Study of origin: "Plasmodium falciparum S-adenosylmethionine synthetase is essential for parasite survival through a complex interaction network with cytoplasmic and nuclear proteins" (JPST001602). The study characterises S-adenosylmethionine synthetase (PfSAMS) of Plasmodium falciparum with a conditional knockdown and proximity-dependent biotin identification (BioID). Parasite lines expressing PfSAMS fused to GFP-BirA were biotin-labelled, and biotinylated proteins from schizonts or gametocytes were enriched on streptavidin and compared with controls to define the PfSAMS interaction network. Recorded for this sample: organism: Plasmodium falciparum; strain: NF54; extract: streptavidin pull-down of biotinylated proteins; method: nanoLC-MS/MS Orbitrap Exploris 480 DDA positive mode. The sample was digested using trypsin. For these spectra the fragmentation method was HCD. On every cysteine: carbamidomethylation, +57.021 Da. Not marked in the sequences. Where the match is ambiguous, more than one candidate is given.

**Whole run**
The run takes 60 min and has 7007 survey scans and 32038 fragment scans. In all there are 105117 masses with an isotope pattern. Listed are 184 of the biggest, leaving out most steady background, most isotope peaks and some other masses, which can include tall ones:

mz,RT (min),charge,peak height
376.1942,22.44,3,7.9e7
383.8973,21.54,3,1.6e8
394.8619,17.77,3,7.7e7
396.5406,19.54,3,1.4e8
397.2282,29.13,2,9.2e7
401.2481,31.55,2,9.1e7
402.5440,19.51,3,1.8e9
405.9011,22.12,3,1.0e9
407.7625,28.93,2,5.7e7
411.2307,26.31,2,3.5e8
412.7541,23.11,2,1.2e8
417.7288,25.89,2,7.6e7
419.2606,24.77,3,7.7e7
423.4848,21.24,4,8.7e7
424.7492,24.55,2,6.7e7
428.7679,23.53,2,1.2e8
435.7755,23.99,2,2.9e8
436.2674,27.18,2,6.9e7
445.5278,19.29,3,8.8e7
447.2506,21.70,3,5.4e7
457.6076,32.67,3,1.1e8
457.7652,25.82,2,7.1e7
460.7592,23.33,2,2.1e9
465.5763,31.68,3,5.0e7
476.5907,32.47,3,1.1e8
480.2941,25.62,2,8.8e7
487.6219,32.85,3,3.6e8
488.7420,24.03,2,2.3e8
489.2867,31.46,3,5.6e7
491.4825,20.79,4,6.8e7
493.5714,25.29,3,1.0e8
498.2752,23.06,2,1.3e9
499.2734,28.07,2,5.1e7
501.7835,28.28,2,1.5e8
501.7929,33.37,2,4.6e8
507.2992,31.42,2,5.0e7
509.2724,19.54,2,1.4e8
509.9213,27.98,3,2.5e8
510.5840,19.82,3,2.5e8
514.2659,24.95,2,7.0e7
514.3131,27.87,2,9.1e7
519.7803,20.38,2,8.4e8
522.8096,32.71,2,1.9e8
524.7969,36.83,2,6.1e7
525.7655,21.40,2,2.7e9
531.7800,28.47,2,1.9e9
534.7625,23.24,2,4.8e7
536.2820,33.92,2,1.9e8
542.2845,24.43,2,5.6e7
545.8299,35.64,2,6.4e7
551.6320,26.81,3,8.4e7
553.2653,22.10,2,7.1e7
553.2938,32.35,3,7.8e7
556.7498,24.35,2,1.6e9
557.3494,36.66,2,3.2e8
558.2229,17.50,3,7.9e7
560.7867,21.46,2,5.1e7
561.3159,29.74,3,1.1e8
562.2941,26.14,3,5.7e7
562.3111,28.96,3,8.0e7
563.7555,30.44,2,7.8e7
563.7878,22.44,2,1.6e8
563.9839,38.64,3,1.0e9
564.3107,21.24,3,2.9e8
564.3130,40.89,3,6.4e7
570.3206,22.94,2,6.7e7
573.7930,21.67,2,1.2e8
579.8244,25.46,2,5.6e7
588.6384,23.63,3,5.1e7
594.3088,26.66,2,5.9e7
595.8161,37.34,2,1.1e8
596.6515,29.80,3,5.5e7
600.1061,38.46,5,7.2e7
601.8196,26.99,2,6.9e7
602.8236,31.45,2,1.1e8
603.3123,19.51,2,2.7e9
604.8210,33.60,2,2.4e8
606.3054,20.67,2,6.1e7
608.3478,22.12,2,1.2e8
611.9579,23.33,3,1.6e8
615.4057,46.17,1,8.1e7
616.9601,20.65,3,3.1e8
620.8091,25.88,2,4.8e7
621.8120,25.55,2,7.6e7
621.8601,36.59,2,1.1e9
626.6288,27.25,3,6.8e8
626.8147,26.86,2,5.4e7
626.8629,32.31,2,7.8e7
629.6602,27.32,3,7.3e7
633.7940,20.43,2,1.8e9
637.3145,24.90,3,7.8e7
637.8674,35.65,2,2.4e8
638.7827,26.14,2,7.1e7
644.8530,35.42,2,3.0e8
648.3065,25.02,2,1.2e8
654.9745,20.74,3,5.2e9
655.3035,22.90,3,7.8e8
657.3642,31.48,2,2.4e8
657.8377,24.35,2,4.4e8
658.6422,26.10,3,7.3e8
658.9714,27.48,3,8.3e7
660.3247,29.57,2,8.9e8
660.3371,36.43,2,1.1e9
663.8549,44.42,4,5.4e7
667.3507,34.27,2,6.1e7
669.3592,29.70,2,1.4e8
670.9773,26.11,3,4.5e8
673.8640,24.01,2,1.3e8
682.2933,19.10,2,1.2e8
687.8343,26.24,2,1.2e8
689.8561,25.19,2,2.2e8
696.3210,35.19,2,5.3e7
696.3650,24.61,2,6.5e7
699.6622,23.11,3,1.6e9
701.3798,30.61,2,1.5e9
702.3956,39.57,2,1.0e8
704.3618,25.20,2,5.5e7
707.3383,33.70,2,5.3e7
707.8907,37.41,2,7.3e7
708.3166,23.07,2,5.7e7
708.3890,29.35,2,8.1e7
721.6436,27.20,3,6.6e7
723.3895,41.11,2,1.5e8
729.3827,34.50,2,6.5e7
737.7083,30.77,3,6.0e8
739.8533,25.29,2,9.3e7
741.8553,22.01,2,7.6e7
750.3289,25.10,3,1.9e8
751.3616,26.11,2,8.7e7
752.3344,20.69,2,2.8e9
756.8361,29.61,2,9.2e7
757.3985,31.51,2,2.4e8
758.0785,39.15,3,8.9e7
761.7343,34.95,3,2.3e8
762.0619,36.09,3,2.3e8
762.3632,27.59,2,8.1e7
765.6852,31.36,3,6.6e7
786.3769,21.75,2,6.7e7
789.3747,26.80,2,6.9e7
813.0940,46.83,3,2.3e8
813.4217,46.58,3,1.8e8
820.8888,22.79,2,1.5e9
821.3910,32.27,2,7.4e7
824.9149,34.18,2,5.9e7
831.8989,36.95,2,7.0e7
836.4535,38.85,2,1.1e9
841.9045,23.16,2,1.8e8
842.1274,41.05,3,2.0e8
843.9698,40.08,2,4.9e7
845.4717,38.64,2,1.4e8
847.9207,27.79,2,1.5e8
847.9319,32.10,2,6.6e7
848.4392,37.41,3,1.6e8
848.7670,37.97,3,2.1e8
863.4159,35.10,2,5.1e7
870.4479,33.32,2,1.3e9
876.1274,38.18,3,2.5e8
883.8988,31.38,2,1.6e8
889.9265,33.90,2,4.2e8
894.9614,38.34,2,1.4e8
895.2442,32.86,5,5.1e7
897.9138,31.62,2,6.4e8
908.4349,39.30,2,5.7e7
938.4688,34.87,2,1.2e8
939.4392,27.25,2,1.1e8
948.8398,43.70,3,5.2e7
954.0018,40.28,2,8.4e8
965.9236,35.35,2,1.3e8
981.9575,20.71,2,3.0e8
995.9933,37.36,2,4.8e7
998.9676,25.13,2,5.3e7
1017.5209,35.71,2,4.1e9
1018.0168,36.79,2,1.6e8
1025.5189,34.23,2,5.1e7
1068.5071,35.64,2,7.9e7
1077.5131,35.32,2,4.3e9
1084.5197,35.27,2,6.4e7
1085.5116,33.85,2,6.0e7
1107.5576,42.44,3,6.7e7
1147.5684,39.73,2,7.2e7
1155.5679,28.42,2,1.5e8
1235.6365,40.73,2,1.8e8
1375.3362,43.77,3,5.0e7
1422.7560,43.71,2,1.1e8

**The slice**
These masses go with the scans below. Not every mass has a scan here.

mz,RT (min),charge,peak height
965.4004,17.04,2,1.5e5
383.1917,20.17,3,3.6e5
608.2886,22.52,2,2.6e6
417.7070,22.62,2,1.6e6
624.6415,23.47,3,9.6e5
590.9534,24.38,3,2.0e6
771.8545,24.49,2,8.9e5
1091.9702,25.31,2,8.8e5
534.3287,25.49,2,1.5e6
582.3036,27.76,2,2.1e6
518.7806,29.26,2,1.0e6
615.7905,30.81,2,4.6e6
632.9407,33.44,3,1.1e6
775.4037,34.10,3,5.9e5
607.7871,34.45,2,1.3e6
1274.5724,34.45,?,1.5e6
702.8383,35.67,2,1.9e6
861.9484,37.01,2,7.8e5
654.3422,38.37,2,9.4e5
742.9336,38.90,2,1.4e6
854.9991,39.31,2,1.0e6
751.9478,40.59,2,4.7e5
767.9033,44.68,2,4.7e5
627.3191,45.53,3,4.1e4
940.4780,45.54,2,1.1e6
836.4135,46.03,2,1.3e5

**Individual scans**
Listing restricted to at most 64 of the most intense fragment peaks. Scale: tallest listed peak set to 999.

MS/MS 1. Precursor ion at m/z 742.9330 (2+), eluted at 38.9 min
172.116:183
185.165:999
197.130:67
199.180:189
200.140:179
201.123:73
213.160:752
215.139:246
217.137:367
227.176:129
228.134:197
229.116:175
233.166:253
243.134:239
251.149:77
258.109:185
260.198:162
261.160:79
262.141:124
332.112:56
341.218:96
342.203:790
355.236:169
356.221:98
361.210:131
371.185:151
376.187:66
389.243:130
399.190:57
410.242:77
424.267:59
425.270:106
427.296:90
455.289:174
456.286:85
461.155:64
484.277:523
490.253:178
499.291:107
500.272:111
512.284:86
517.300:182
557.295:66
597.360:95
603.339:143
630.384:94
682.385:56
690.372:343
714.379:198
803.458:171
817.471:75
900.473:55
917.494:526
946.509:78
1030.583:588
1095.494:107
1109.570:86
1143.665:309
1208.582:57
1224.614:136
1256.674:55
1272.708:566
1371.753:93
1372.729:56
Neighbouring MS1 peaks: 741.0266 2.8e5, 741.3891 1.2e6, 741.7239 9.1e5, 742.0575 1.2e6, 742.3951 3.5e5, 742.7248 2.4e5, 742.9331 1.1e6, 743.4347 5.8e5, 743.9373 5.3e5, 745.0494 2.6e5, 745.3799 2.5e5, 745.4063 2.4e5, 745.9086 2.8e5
Sequences that fit:
#1 IVEIINLSLEVDK | confident, 99%
Matched peaks: 185.165 is a2; 199.180 is internal II-CO; 200.140 is internal IN-CO; 201.123 is internal LS; 213.160 is b2; 215.139 is internal EI-CO; 227.176 is internal II; 228.134 is internal IN; 243.134 is internal EI; 262.141 is y2; 341.218 is internal IIN; 342.203 is b3; 356.221 is internal EII; 361.210 is y3; 427.296 is a4; 455.289 is b4; 490.253 is y4; 603.339 is y5; 690.372 is y6; 803.458 is y7; 900.473 is y8-NH3; 917.494 is y8; 1030.583 is y9; 1143.665 is y10; 1272.708 is y11

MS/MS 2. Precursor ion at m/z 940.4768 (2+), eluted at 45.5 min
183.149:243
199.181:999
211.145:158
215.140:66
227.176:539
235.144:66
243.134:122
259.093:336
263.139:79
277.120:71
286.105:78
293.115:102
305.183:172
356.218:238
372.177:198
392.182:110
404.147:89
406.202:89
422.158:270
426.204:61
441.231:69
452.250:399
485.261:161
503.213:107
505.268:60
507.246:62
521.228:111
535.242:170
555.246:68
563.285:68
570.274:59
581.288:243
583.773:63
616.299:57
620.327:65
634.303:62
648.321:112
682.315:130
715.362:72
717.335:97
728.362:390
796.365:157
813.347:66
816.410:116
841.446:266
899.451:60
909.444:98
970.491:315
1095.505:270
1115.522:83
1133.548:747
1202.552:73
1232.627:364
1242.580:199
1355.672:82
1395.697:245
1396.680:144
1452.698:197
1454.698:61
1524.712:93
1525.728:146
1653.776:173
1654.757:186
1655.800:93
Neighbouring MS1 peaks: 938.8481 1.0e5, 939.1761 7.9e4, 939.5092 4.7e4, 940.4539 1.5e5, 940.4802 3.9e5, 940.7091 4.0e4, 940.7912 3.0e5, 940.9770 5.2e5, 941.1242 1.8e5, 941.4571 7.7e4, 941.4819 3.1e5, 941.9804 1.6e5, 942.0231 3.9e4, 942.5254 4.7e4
Sequences that fit:
#1 IIEEYVYEIFEFGTK | confident, 99%
Matched peaks: 199.181 is a2; 215.140 is internal IE-CO; 227.176 is b2; 235.144 is internal YV-CO; 243.134 is internal IE; 259.093 is internal EE; 263.139 is internal YV; 277.120 is internal FE; 293.115 is internal EY; 305.183 is y3; 356.218 is b3; 372.177 is internal IEE; 392.182 is internal EYV; 404.147 is internal EEY-H2O; 422.158 is internal EEY; 426.204 is internal YVY; 452.250 is y4; 485.261 is b4; 505.268 is internal VYEI; 521.228 is internal EEYV; 535.242 is internal IEEY; 555.246 is internal EYVY; 563.285 is y5-H2O; 581.288 is y5; 620.327 is a5; 648.321 is b5; 728.362 is y6; 841.446 is y7; 970.491 is y8; 1133.548 is y9; 1232.627 is y10; 1395.697 is y11; 1524.712 is y12; 1525.728 is y12 isotope; 1653.776 is y13
Likely co-fragmented peptide: TPLEEFVTSESFPLFGEINTENYR/3 at m/z 940.46, with 570.274 is b5; 682.315 is y5; 796.365 is y6; 816.410 is b7; 909.444 is y7; 1095.505 is y9; 1242.580 is y10

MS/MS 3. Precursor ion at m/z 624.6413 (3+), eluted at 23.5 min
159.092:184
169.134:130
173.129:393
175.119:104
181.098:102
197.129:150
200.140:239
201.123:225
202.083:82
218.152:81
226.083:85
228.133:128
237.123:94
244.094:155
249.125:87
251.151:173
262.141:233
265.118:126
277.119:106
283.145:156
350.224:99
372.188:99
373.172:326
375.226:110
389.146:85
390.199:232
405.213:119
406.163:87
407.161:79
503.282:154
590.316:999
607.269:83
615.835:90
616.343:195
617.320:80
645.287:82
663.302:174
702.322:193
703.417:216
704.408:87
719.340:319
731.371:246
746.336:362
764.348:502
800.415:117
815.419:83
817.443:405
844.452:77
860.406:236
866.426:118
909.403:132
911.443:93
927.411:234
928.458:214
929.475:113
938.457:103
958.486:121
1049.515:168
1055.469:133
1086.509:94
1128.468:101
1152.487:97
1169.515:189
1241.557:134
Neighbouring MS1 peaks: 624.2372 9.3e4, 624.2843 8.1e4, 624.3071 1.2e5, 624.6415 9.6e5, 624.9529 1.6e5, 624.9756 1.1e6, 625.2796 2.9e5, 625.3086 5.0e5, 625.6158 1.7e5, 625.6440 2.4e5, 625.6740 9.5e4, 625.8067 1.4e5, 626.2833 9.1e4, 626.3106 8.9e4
Sequences that fit:
#1 KEFEETYQNISIQDK | confident, 99%
Matched peaks: 173.129 is internal IS-CO; 200.140 is internal NI-CO; 201.123 is internal IS; 228.133 is internal NI; 237.123 is internal TY-CO; 244.094 is internal QD; 249.125 is internal EF-CO; 262.141 is y2; 265.118 is internal TY; 277.119 is internal EF; 372.188 is y3-H2O; 373.172 is y3-NH3; 390.199 is y3; 405.213 is b3; 406.163 is internal EFE; 503.282 is y4; 590.316 is y5; 645.287 is b5-H2O; 663.302 is b5; 746.336 is b6-H2O; 764.348 is b6; 800.415 is y7-NH3; 817.443 is y7; 909.403 is b7-H2O; 927.411 is b7; 1055.469 is b8; 1152.487 is b9-NH3; 1169.515 is b9

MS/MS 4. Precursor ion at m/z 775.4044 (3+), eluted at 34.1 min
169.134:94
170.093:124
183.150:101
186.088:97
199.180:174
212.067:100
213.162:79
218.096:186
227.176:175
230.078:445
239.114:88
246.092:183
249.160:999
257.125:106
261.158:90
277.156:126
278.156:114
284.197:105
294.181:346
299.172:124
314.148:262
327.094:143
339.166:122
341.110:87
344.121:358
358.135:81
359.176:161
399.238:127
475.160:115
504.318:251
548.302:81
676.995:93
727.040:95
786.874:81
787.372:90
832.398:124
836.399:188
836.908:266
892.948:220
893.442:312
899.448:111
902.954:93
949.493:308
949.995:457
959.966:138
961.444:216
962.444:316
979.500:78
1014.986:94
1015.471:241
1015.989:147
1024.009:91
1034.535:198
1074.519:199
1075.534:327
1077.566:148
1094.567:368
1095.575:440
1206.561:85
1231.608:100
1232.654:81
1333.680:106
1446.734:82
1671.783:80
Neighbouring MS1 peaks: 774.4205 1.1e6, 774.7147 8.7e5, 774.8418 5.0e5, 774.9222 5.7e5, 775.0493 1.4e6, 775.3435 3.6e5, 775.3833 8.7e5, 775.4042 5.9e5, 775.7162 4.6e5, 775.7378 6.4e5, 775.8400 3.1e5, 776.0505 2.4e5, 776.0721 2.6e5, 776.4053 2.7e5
Sequences that fit:
#1 GAQGIIIVYDVTDRDSFNNVK | fairly confident, 90%
Matched peaks: 239.114 is b3-H2O; 257.125 is b3; 314.148 is b4; 786.874 is y13++; 787.372 is y13++ isotope; 836.399 is y14++; 836.908 is y14++ isotope; 892.948 is y15++; 893.442 is y15++ isotope; 949.493 is y16++; 949.995 is y16++ isotope; 979.500 is y8; 1034.535 is y18++; 1671.783 is y14
Likely co-fragmented peptide: DNNMIEYYDLMK/2 at m/z 774.84, with 230.078 is b2; 278.156 is y2; 344.121 is b3; 475.160 is b4; 832.398 is y6; 1074.519 is y8

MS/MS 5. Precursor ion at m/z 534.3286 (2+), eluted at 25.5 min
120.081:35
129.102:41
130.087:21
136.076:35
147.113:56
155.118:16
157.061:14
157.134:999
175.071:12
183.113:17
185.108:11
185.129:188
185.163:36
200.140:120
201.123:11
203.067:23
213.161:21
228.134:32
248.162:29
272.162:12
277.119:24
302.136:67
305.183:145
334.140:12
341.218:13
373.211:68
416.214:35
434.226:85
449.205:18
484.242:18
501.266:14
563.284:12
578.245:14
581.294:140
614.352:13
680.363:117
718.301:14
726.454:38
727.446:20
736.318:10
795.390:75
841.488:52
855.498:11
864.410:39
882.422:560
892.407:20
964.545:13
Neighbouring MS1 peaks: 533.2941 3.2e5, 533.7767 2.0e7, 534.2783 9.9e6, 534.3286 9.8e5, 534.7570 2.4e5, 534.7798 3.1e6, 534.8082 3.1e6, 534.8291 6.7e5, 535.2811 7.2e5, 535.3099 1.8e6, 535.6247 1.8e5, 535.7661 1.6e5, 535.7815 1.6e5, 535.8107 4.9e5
Sequences that fit: no reliable match
Some peaks fit a peptide that may have been co-isolated: AISDVFEGTK/2 at m/z 533.78, with 147.113 is y1; 185.129 is b2; 248.162 is y2; 272.162 is b3; 305.183 is y3; 434.226 is y4; 581.294 is y5; 680.363 is y6; 795.390 is y7; 882.422 is y8

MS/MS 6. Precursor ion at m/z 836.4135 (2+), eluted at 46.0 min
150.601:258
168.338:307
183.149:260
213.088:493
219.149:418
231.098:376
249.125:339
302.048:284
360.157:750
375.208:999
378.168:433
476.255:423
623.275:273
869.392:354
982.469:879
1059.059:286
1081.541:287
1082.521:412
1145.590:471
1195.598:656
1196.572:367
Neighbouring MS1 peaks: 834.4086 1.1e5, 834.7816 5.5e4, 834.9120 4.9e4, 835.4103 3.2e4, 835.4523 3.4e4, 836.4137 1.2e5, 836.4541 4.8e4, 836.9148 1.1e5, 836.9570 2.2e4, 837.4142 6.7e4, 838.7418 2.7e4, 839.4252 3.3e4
Sequences that fit:
#1 ETFVNVIDMFTPMK | confident, 99%
Matched peaks: 213.088 is b2-H2O; 231.098 is b2; 249.125 is internal TF; 360.157 is b3-H2O; 375.208 is y3; 378.168 is b3; 476.255 is y4; 869.392 is y7; 982.469 is y8; 1081.541 is y9; 1195.598 is y10; 1196.572 is b10

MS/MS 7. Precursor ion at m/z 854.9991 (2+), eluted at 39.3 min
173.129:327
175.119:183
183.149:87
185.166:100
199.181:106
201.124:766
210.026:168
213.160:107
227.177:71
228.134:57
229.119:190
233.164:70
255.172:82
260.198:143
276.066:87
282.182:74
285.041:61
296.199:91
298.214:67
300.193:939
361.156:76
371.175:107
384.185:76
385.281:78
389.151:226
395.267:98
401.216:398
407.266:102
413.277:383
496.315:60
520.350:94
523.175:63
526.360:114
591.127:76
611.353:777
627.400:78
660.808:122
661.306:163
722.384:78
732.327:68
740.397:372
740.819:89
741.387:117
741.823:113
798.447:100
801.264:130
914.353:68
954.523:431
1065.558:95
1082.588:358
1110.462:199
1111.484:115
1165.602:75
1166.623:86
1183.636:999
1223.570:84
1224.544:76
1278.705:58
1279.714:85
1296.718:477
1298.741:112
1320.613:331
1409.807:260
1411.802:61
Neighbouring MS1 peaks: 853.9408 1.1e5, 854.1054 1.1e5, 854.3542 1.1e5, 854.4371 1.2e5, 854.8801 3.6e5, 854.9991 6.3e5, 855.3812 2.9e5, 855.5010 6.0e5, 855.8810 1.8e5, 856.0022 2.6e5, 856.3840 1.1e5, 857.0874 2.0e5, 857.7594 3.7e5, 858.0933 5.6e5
Sequences that fit:
#1 SLVLLTQTLEPLPER | confident, 99%
Matched peaks: 173.129 is a2; 175.119 is y1; 185.166 is internal LV-CO; 199.181 is internal LL-CO; 201.124 is b2; 213.160 is internal LV; 227.177 is internal LL; 282.182 is b3-H2O; 300.193 is b3; 384.185 is y3-NH3; 385.281 is a4; 395.267 is b4-H2O; 401.216 is y3; 413.277 is b4; 526.360 is b5; 611.353 is y5; 722.384 is y6-H2O; 740.397 is y6; 954.523 is y8; 1065.558 is y9-NH3; 1082.588 is y9; 1183.636 is y10; 1278.705 is y11-H2O; 1279.714 is y11-H2O isotope; 1296.718 is y11; 1409.807 is y12

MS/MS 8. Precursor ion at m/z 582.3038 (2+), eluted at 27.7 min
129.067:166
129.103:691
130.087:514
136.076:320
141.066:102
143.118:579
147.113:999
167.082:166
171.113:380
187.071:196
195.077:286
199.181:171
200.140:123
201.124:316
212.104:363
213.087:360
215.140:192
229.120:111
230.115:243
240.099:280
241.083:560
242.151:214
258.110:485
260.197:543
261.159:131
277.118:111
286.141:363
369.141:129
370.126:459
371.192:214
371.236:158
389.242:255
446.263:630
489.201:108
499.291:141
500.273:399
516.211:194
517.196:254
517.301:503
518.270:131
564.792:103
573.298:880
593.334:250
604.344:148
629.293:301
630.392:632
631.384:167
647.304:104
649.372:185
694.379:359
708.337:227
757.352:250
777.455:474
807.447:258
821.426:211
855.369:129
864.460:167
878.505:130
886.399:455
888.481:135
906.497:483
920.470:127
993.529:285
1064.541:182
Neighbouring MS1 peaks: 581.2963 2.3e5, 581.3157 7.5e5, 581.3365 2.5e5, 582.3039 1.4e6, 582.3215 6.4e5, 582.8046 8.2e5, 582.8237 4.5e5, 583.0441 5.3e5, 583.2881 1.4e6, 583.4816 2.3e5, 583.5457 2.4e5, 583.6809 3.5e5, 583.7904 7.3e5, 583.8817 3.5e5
Sequences that fit:
#1 QEEFLQEIK | confident, 99%
Matched peaks: 129.103 is y1-H2O; 130.087 is y1-NH3; 147.113 is y1; 230.115 is a2; 240.099 is b2-H2O; 241.083 is b2-NH3; 242.151 is internal LQ; 258.110 is b2; 260.197 is y2; 261.159 is internal FL; 277.118 is internal EF; 369.141 is b3-H2O; 370.126 is b3-NH3; 371.192 is internal LQE; 371.236 is y3-H2O; 389.242 is y3; 499.291 is y4-H2O; 500.273 is y4-NH3; 516.211 is b4-H2O; 517.196 is b4-NH3; 517.301 is y4; 518.270 is y8++; 573.298 is p-H2O++; 629.293 is b5-H2O; 630.392 is y5; 647.304 is b5; 757.352 is b6-H2O; 777.455 is y6; 886.399 is b7-H2O; 888.481 is y7-H2O; 906.497 is y7

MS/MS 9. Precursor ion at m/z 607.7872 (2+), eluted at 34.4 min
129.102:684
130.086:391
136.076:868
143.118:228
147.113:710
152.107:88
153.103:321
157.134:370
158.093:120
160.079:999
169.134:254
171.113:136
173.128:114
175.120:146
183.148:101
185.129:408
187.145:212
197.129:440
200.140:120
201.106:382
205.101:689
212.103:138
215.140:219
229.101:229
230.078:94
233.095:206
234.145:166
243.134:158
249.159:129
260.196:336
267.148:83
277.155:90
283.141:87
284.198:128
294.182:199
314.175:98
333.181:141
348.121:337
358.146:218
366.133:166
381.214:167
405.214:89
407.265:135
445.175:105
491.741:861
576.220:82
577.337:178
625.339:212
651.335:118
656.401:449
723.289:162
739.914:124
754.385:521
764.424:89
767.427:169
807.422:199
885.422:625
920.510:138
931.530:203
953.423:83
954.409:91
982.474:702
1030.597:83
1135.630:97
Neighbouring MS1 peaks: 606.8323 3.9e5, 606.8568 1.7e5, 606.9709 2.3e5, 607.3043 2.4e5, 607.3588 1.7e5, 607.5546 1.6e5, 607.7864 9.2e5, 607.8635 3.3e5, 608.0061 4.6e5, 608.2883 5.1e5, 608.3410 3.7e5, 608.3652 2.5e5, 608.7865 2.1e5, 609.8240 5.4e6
Sequences that fit:
#1 MTPMESMFLK | confident, 99%
Matched peaks: 129.102 is y1-H2O; 130.086 is y1-NH3; 147.113 is y1; 205.101 is a2; 233.095 is b2; 260.196 is y2; 348.121 is internal MES; 358.146 is internal PME; 407.265 is y3; 445.175 is internal PMES; 491.741 is y8++; 576.220 is internal PMESM; 625.339 is y5; 723.289 is internal PMESMF; 754.385 is y6; 885.422 is y7; 982.474 is y8

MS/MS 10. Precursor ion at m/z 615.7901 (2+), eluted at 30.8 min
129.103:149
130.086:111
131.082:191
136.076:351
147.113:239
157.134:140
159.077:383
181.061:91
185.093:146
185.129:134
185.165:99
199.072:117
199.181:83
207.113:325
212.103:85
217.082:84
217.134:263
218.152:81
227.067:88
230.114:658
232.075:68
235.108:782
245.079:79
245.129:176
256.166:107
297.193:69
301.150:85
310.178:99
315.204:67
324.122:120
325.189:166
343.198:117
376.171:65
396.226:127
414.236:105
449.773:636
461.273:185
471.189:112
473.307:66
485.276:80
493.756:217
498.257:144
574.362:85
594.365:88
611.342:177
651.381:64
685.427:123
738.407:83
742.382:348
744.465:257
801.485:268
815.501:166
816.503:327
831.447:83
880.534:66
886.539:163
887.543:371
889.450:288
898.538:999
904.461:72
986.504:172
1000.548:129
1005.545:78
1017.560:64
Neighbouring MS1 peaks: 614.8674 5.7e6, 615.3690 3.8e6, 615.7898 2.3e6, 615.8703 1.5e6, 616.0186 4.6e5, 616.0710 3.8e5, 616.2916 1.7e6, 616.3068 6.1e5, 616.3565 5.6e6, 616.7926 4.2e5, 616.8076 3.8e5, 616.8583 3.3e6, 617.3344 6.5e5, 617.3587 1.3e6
Sequences that fit:
#1 EDPFMLSTYK | confident, 99%
Matched peaks: 129.103 is y1-H2O; 130.086 is y1-NH3; 136.076 is immonium Y; 147.113 is y1; 217.082 is a2; 227.067 is b2-H2O; 245.079 is b2; 310.178 is y2; 324.122 is b3-H2O; 376.171 is internal PFM; 471.189 is b4-H2O; 493.756 is y8++; 498.257 is y4; 611.342 is y5; 742.382 is y6; 889.450 is y7; 986.504 is y8
Likely co-fragmented peptide: YAVPGGLIGVGTK/2 at m/z 616.36, with 235.108 is b2; 461.273 is y5; 744.465 is y8; 801.485 is y9; 898.538 is y10

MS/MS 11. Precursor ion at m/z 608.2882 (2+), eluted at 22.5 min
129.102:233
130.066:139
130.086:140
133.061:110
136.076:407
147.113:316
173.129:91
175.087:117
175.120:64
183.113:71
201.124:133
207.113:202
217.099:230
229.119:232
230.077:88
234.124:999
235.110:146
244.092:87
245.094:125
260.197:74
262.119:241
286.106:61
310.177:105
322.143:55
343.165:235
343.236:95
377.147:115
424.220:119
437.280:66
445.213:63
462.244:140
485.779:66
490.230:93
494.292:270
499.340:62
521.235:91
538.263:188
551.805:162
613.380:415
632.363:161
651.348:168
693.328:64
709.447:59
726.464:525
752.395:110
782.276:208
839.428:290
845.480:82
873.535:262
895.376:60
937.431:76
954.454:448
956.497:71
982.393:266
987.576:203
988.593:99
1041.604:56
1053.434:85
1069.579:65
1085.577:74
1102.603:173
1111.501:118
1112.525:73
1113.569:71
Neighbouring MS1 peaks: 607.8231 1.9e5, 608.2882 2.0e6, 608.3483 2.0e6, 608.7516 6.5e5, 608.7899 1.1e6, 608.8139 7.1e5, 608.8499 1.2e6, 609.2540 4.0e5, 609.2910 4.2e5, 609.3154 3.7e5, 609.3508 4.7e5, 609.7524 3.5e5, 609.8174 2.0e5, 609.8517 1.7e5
Sequences that fit:
#1 NFDSTLNNYK | confident, 99%
Matched peaks: 129.102 is y1-H2O; 130.086 is y1-NH3; 136.076 is immonium Y; 147.113 is y1; 234.124 is a2; 245.094 is b2-NH3; 262.119 is b2; 310.177 is y2; 377.147 is b3; 424.220 is y3; 521.235 is y4-NH3; 538.263 is y4; 651.348 is y5; 752.395 is y6; 839.428 is y7; 937.431 is y8-NH3; 954.454 is y8
Likely co-fragmented peptide: LDNFINRPVK/2 at m/z 608.35, with 229.119 is b2; 343.165 is b3; 343.236 is y3; 490.230 is b4; 613.380 is y5; 726.464 is y6; 873.535 is y7; 987.576 is y8; 1069.579 is b9; 1102.603 is y9

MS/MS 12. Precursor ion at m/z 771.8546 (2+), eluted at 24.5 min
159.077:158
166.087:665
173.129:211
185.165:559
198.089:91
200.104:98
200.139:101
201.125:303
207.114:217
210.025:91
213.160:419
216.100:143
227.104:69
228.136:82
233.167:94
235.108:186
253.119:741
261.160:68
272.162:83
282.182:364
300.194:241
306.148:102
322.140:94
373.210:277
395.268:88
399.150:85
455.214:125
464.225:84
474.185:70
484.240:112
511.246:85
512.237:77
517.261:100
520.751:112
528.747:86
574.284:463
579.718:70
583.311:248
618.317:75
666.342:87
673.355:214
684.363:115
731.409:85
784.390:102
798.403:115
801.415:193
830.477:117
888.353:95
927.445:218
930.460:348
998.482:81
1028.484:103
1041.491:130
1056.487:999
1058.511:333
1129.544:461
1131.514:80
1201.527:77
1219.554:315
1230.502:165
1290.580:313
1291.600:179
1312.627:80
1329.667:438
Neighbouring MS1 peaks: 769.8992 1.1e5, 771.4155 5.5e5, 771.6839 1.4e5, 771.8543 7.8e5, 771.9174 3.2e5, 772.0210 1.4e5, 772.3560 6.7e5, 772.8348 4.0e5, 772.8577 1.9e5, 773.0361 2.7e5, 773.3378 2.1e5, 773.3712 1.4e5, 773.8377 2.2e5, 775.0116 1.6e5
Sequences that fit:
#1 KPEEVTNEEYASF | confident, 99%
Matched peaks: 166.087 is y1; 235.108 is y2-H2O; 253.119 is y2; 306.148 is y3-H2O; 322.140 is internal YAS; 455.214 is internal PEEV; 464.225 is b8++; 474.185 is internal TNEE; 484.240 is b4; 528.747 is b9++; 583.311 is b5; 666.342 is b6-H2O; 684.363 is b6; 798.403 is b7; 927.445 is b8; 1056.487 is b9; 1219.554 is b10; 1290.580 is b11

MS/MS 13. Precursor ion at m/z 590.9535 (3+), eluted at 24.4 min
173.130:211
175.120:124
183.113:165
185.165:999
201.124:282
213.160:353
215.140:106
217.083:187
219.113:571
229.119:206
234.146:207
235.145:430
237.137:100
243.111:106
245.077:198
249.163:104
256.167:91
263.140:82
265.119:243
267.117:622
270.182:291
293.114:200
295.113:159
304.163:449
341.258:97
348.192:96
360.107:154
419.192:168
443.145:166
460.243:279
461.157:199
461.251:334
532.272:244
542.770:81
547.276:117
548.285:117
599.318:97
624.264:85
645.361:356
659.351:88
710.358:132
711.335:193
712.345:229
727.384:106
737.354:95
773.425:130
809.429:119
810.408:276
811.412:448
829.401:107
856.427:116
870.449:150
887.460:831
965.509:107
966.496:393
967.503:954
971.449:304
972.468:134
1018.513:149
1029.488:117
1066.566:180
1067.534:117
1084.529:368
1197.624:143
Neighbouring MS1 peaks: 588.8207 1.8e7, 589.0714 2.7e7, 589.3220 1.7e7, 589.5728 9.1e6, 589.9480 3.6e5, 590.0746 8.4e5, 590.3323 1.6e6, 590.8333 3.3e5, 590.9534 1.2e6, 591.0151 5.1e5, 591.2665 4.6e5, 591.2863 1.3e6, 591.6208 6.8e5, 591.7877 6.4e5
Sequences that fit:
#1 IDEDTIIDEHEINSK | confident, 99%
Matched peaks: 201.124 is a2; 229.119 is b2; 234.146 is y2; 348.192 is y3; 542.770 is y9++; 599.318 is y10++; 710.358 is y6-NH3; 712.345 is b12++; 727.384 is y6; 829.401 is y14++; 856.427 is y7; 971.449 is y8; 1084.529 is y9; 1197.624 is y10

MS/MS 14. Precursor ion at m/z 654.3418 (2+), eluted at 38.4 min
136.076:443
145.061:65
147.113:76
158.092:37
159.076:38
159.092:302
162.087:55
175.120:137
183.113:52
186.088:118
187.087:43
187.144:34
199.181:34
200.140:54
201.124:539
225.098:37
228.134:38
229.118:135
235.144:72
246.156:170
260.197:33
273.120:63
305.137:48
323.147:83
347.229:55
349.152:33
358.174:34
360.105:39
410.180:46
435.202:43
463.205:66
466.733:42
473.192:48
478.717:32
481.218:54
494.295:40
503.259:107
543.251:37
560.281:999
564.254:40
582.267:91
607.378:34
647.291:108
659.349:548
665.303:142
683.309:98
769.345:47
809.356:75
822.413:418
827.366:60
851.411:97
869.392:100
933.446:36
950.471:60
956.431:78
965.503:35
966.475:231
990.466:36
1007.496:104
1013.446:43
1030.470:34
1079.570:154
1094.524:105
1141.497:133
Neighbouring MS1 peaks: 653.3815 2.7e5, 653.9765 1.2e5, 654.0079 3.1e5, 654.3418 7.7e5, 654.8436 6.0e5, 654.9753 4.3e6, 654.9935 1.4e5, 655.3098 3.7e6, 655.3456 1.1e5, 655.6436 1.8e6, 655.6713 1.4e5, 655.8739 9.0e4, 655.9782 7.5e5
Sequences that fit:
#1 DIIDEDIFSIK | confident, 99%
Matched peaks: 147.113 is y1; 201.124 is a2; 229.118 is b2; 260.197 is y2; 347.229 is y3; 494.295 is y4; 607.378 is y5; 966.475 is y8; 1030.470 is b9-H2O; 1079.570 is y9
Likely co-fragmented peptide: NAHSATTWSGQYVGGAEAR/3 at m/z 654.98, with 175.120 is y1; 186.088 is b2; 246.156 is y2; 323.147 is b3; 410.180 is b4; 481.218 is b5; 503.259 is y5; 560.281 is y6; 659.349 is y7; 683.309 is b7; 822.413 is y8; 869.392 is b8; 950.471 is y9; 1013.446 is b10; 1094.524 is y11; 1141.497 is b11

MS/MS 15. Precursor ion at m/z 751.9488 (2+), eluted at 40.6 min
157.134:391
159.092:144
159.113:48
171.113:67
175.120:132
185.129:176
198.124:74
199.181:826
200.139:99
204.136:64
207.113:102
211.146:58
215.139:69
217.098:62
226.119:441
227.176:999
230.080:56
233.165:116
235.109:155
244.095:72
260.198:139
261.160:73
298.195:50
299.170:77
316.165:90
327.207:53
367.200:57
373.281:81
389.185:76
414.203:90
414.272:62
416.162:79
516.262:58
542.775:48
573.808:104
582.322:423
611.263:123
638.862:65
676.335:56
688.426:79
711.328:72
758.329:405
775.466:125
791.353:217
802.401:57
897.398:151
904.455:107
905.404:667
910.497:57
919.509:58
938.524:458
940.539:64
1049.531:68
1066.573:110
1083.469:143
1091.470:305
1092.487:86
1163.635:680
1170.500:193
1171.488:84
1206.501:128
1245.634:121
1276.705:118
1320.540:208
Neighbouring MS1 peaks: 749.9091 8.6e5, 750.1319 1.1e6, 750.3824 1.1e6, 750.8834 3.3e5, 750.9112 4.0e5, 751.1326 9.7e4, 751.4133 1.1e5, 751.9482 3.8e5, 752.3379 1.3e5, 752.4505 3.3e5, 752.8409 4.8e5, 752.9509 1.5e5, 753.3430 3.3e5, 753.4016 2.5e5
Sequences that fit:
#1 LLLPQYSSLDILK | confident, 99%
Matched peaks: 199.181 is a2; 227.176 is b2; 260.198 is y2; 373.281 is y3; 389.185 is internal PQY; 573.808 is y10-NH3++; 582.322 is y10++; 638.862 is y11++; 676.335 is internal PQYSSL; 688.426 is y6; 775.466 is y7; 938.524 is y8; 1066.573 is y9; 1163.635 is y10; 1276.705 is y11
Likely co-fragmented peptide: FSVSGEGEGDATYGK/2 at m/z 752.34, with 204.136 is y2; 235.109 is b2; 367.200 is y3; 711.328 is y7; 897.398 is y9; 1083.469 is y11; 1170.500 is y12

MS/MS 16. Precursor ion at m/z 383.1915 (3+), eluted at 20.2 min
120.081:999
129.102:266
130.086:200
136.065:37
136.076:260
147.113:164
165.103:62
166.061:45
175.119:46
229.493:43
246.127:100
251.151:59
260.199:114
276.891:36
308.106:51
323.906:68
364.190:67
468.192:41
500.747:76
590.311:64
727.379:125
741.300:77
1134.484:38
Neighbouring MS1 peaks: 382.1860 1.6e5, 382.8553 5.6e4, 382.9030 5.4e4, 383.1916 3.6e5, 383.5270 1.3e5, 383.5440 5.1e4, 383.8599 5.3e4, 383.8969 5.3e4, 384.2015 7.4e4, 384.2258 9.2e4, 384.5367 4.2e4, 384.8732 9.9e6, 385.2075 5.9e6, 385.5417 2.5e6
Sequences that fit:
#1 FCIHSNEIK | confident, 99%
Matched peaks: 120.081 is immonium F; 129.102 is y1-H2O; 130.086 is y1-NH3; 147.113 is y1; 251.151 is internal IH; 260.199 is y2; 308.106 is b2; 364.190 is y6++; 500.747 is y8++; 590.311 is y5; 727.379 is y6; 741.300 is b6-H2O

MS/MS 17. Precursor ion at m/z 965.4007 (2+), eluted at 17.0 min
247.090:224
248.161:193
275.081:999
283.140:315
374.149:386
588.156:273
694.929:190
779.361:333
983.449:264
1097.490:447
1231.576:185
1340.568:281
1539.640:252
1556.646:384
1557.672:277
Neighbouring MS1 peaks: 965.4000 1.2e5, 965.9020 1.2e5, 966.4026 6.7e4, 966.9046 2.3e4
Sequences that fit:
#1 NCVDTNENGFDNNTSTK | fairly confident, 90%
Matched peaks: 247.090 is a2; 248.161 is y2; 275.081 is b2; 374.149 is b3; 779.361 is y7; 983.449 is y9; 1097.490 is y10; 1340.568 is y12; 1539.640 is y14-NH3; 1556.646 is y14

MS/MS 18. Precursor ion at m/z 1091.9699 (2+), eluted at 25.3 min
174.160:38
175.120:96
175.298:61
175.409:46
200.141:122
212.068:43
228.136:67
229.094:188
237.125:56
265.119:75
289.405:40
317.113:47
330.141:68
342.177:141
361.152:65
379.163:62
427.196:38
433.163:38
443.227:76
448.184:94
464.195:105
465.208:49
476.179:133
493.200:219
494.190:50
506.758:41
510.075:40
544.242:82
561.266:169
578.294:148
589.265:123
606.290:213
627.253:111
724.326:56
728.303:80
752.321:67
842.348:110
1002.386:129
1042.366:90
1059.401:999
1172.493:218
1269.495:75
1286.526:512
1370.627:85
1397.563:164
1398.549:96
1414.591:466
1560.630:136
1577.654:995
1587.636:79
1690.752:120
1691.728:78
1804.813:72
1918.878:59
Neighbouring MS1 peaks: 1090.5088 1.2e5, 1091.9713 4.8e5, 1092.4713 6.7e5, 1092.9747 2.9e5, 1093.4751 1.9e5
Sequences that fit:
#1 YTNNIYQNIGCNTYCER | confident, 99%
Matched peaks: 175.120 is y1; 200.141 is internal NI-CO; 228.136 is internal NI; 229.094 is internal NN; 237.125 is a2; 265.119 is b2; 330.141 is internal TNN; 342.177 is internal NNI; 361.152 is b3-H2O; 379.163 is b3; 443.227 is internal TNNI; 464.195 is y3; 465.208 is a4; 476.179 is b4-NH3; 493.200 is b4; 578.294 is a5; 589.265 is b5-NH3; 606.290 is b5; 627.253 is y4; 728.303 is y5; 752.321 is b6-NH3; 842.348 is y6; 1002.386 is y7; 1042.366 is y8-NH3; 1059.401 is y8; 1172.493 is y9; 1269.495 is y10-NH3; 1286.526 is y10; 1397.563 is y11-NH3; 1414.591 is y11; 1560.630 is y12-NH3; 1577.654 is y12; 1690.752 is y13

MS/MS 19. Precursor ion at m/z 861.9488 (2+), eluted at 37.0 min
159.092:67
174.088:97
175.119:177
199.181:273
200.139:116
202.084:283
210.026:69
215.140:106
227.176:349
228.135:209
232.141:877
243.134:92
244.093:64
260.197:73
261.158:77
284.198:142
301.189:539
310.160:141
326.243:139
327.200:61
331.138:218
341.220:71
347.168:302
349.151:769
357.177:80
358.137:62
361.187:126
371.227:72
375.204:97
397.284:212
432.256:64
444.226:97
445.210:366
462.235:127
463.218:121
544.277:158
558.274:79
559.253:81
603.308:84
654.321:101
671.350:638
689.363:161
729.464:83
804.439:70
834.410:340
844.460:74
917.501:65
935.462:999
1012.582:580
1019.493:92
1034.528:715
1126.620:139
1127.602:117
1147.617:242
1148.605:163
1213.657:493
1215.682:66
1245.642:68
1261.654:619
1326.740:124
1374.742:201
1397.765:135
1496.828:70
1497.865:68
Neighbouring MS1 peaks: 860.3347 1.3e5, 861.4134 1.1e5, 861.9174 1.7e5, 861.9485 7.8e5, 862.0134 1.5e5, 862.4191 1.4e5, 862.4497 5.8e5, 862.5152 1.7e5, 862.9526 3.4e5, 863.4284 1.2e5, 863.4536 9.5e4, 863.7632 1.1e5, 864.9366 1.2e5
Sequences that fit:
#1 M[Oxidation]VKSLNVSSSVNQASR | leaning, 70%
#2 anything else | doubtful, 30%
Matched peaks: 175.119 is y1; 375.204 is b3; 444.226 is b4-H2O; 445.210 is b4-NH3; 462.235 is b4; 558.274 is y5-NH3; 671.350 is b6-H2O; 689.363 is b6; 935.462 is y9; 1034.528 is y10; 1148.605 is b11; 1261.654 is y12

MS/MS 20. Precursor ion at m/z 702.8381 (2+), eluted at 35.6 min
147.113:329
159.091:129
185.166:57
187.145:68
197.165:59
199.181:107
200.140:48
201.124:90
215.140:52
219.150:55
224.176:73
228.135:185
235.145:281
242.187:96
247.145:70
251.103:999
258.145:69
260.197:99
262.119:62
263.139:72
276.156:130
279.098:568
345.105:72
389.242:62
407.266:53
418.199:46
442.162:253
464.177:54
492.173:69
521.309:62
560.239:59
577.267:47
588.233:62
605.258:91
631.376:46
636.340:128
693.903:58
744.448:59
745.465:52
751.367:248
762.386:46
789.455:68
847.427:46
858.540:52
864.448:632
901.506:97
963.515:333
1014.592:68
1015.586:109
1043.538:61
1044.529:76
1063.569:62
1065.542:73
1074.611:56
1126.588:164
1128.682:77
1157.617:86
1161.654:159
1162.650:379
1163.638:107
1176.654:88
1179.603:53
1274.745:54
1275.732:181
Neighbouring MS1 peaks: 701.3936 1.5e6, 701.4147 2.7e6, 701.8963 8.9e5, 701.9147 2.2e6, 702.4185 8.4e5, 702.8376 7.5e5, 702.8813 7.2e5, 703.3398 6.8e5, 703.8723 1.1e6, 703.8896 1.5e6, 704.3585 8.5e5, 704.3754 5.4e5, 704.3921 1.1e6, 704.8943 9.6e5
Sequences that fit:
#1 DYYVLDDNFLK | confident, 99%
Matched peaks: 147.113 is y1; 235.145 is internal YV-CO; 242.187 is y2-H2O; 251.103 is a2; 260.197 is y2; 262.119 is internal NF; 263.139 is internal YV; 279.098 is b2; 345.105 is internal DDN; 407.266 is y3; 442.162 is b3; 492.173 is internal DDNF; 521.309 is y4; 636.340 is y5; 751.367 is y6; 847.427 is y7-NH3; 864.448 is y7; 963.515 is y8; 1126.588 is y9

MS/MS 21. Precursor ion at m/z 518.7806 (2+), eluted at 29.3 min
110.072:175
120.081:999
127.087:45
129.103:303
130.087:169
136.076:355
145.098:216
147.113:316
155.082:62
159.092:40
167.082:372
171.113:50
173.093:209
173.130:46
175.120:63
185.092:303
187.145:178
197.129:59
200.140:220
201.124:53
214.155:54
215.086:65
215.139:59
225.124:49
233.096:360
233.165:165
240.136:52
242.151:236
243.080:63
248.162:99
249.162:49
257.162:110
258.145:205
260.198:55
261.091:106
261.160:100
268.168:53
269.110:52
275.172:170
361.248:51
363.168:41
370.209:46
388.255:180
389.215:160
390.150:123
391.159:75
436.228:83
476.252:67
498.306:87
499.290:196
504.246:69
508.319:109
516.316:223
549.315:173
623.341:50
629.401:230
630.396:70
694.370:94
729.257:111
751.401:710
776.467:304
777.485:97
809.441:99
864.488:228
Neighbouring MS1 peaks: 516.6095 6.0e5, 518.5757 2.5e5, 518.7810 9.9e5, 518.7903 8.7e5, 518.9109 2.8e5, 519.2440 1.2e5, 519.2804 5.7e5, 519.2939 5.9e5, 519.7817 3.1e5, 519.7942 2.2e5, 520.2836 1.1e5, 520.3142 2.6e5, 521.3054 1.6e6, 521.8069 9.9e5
Sequences that fit:
#1 EMFLQIQK | confident, 99%
Matched peaks: 120.081 is immonium F; 129.103 is y1-H2O; 130.087 is y1-NH3; 147.113 is y1; 233.096 is a2; 243.080 is b2-H2O; 257.162 is y2-H2O; 258.145 is y2-NH3; 261.091 is b2; 275.172 is y2; 370.209 is internal QIQ; 388.255 is y3; 390.150 is b3-H2O; 498.306 is y4-H2O; 499.290 is y4-NH3; 516.316 is y4; 629.401 is y5; 776.467 is y6

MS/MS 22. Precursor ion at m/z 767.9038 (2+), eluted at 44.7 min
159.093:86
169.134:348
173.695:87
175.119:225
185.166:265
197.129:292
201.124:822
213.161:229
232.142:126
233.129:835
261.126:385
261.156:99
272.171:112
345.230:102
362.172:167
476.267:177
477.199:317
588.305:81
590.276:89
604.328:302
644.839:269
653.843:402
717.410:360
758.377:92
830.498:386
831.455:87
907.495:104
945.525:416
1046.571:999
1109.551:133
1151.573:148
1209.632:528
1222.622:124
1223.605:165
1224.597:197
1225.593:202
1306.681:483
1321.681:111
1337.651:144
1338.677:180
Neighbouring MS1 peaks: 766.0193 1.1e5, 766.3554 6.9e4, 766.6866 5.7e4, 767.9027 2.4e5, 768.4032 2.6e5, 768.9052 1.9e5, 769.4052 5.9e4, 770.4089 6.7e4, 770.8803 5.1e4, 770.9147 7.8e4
Sequences that fit:
#1 DIPYTDLLQMIGR | confident, 99%
Matched peaks: 175.119 is y1; 201.124 is a2; 232.142 is y2; 233.129 is internal PY-CO; 261.126 is internal PY; 345.230 is y3; 362.172 is internal PYT; 476.267 is y4; 477.199 is internal PYTD; 590.276 is b5; 604.328 is y5; 644.839 is y11-H2O++; 653.843 is y11++; 717.410 is y6; 830.498 is y7; 945.525 is y8; 1046.571 is y9; 1209.632 is y10; 1306.681 is y11

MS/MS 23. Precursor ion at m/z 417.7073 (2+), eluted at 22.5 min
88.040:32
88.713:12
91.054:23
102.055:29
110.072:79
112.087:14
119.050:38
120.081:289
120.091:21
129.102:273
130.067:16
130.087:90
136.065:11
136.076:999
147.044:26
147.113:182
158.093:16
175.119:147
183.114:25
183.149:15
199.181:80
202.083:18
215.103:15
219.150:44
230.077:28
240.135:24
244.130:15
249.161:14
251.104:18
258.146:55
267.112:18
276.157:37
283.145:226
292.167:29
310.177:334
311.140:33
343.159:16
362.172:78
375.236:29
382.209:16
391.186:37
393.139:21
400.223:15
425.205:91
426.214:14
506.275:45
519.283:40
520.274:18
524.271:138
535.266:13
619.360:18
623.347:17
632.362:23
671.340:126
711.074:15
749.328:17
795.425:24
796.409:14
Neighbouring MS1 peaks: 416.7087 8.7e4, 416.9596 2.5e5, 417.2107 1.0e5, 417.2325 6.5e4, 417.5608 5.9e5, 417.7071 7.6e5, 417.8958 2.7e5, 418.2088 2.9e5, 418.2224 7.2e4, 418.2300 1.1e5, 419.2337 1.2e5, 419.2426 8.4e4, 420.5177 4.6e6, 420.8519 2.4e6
Sequences that fit: none found

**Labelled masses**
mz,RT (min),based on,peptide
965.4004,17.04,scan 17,NCVDTNENGFDNNTSTK
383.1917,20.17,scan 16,FCIHSNEIK
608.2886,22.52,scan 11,NFDSTLNNYK
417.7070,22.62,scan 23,no label
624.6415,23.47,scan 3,KEFEETYQNISIQDK
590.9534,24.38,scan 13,IDEDTIIDEHEINSK
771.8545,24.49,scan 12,KPEEVTNEEYASF
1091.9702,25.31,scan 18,YTNNIYQNIGCNTYCER
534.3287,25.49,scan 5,no label
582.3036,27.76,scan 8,QEEFLQEIK
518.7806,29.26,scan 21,EMFLQIQK
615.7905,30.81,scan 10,EDPFMLSTYK
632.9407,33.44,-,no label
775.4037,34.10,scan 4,GAQGIIIVYDVTDRDSFNNVK
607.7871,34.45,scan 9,MTPMESMFLK
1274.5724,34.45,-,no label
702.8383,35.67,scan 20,DYYVLDDNFLK
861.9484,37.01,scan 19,M[Oxidation]VKSLNVSSSVNQASR (uncertain)
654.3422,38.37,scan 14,DIIDEDIFSIK
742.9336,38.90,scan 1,IVEIINLSLEVDK
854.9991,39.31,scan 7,SLVLLTQTLEPLPER
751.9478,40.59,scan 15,LLLPQYSSLDILK
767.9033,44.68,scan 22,DIPYTDLLQMIGR
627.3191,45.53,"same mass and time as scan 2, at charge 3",IIEEYVYEIFEFGTK
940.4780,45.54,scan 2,IIEEYVYEIFEFGTK
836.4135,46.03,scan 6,ETFVNVIDMFTPMK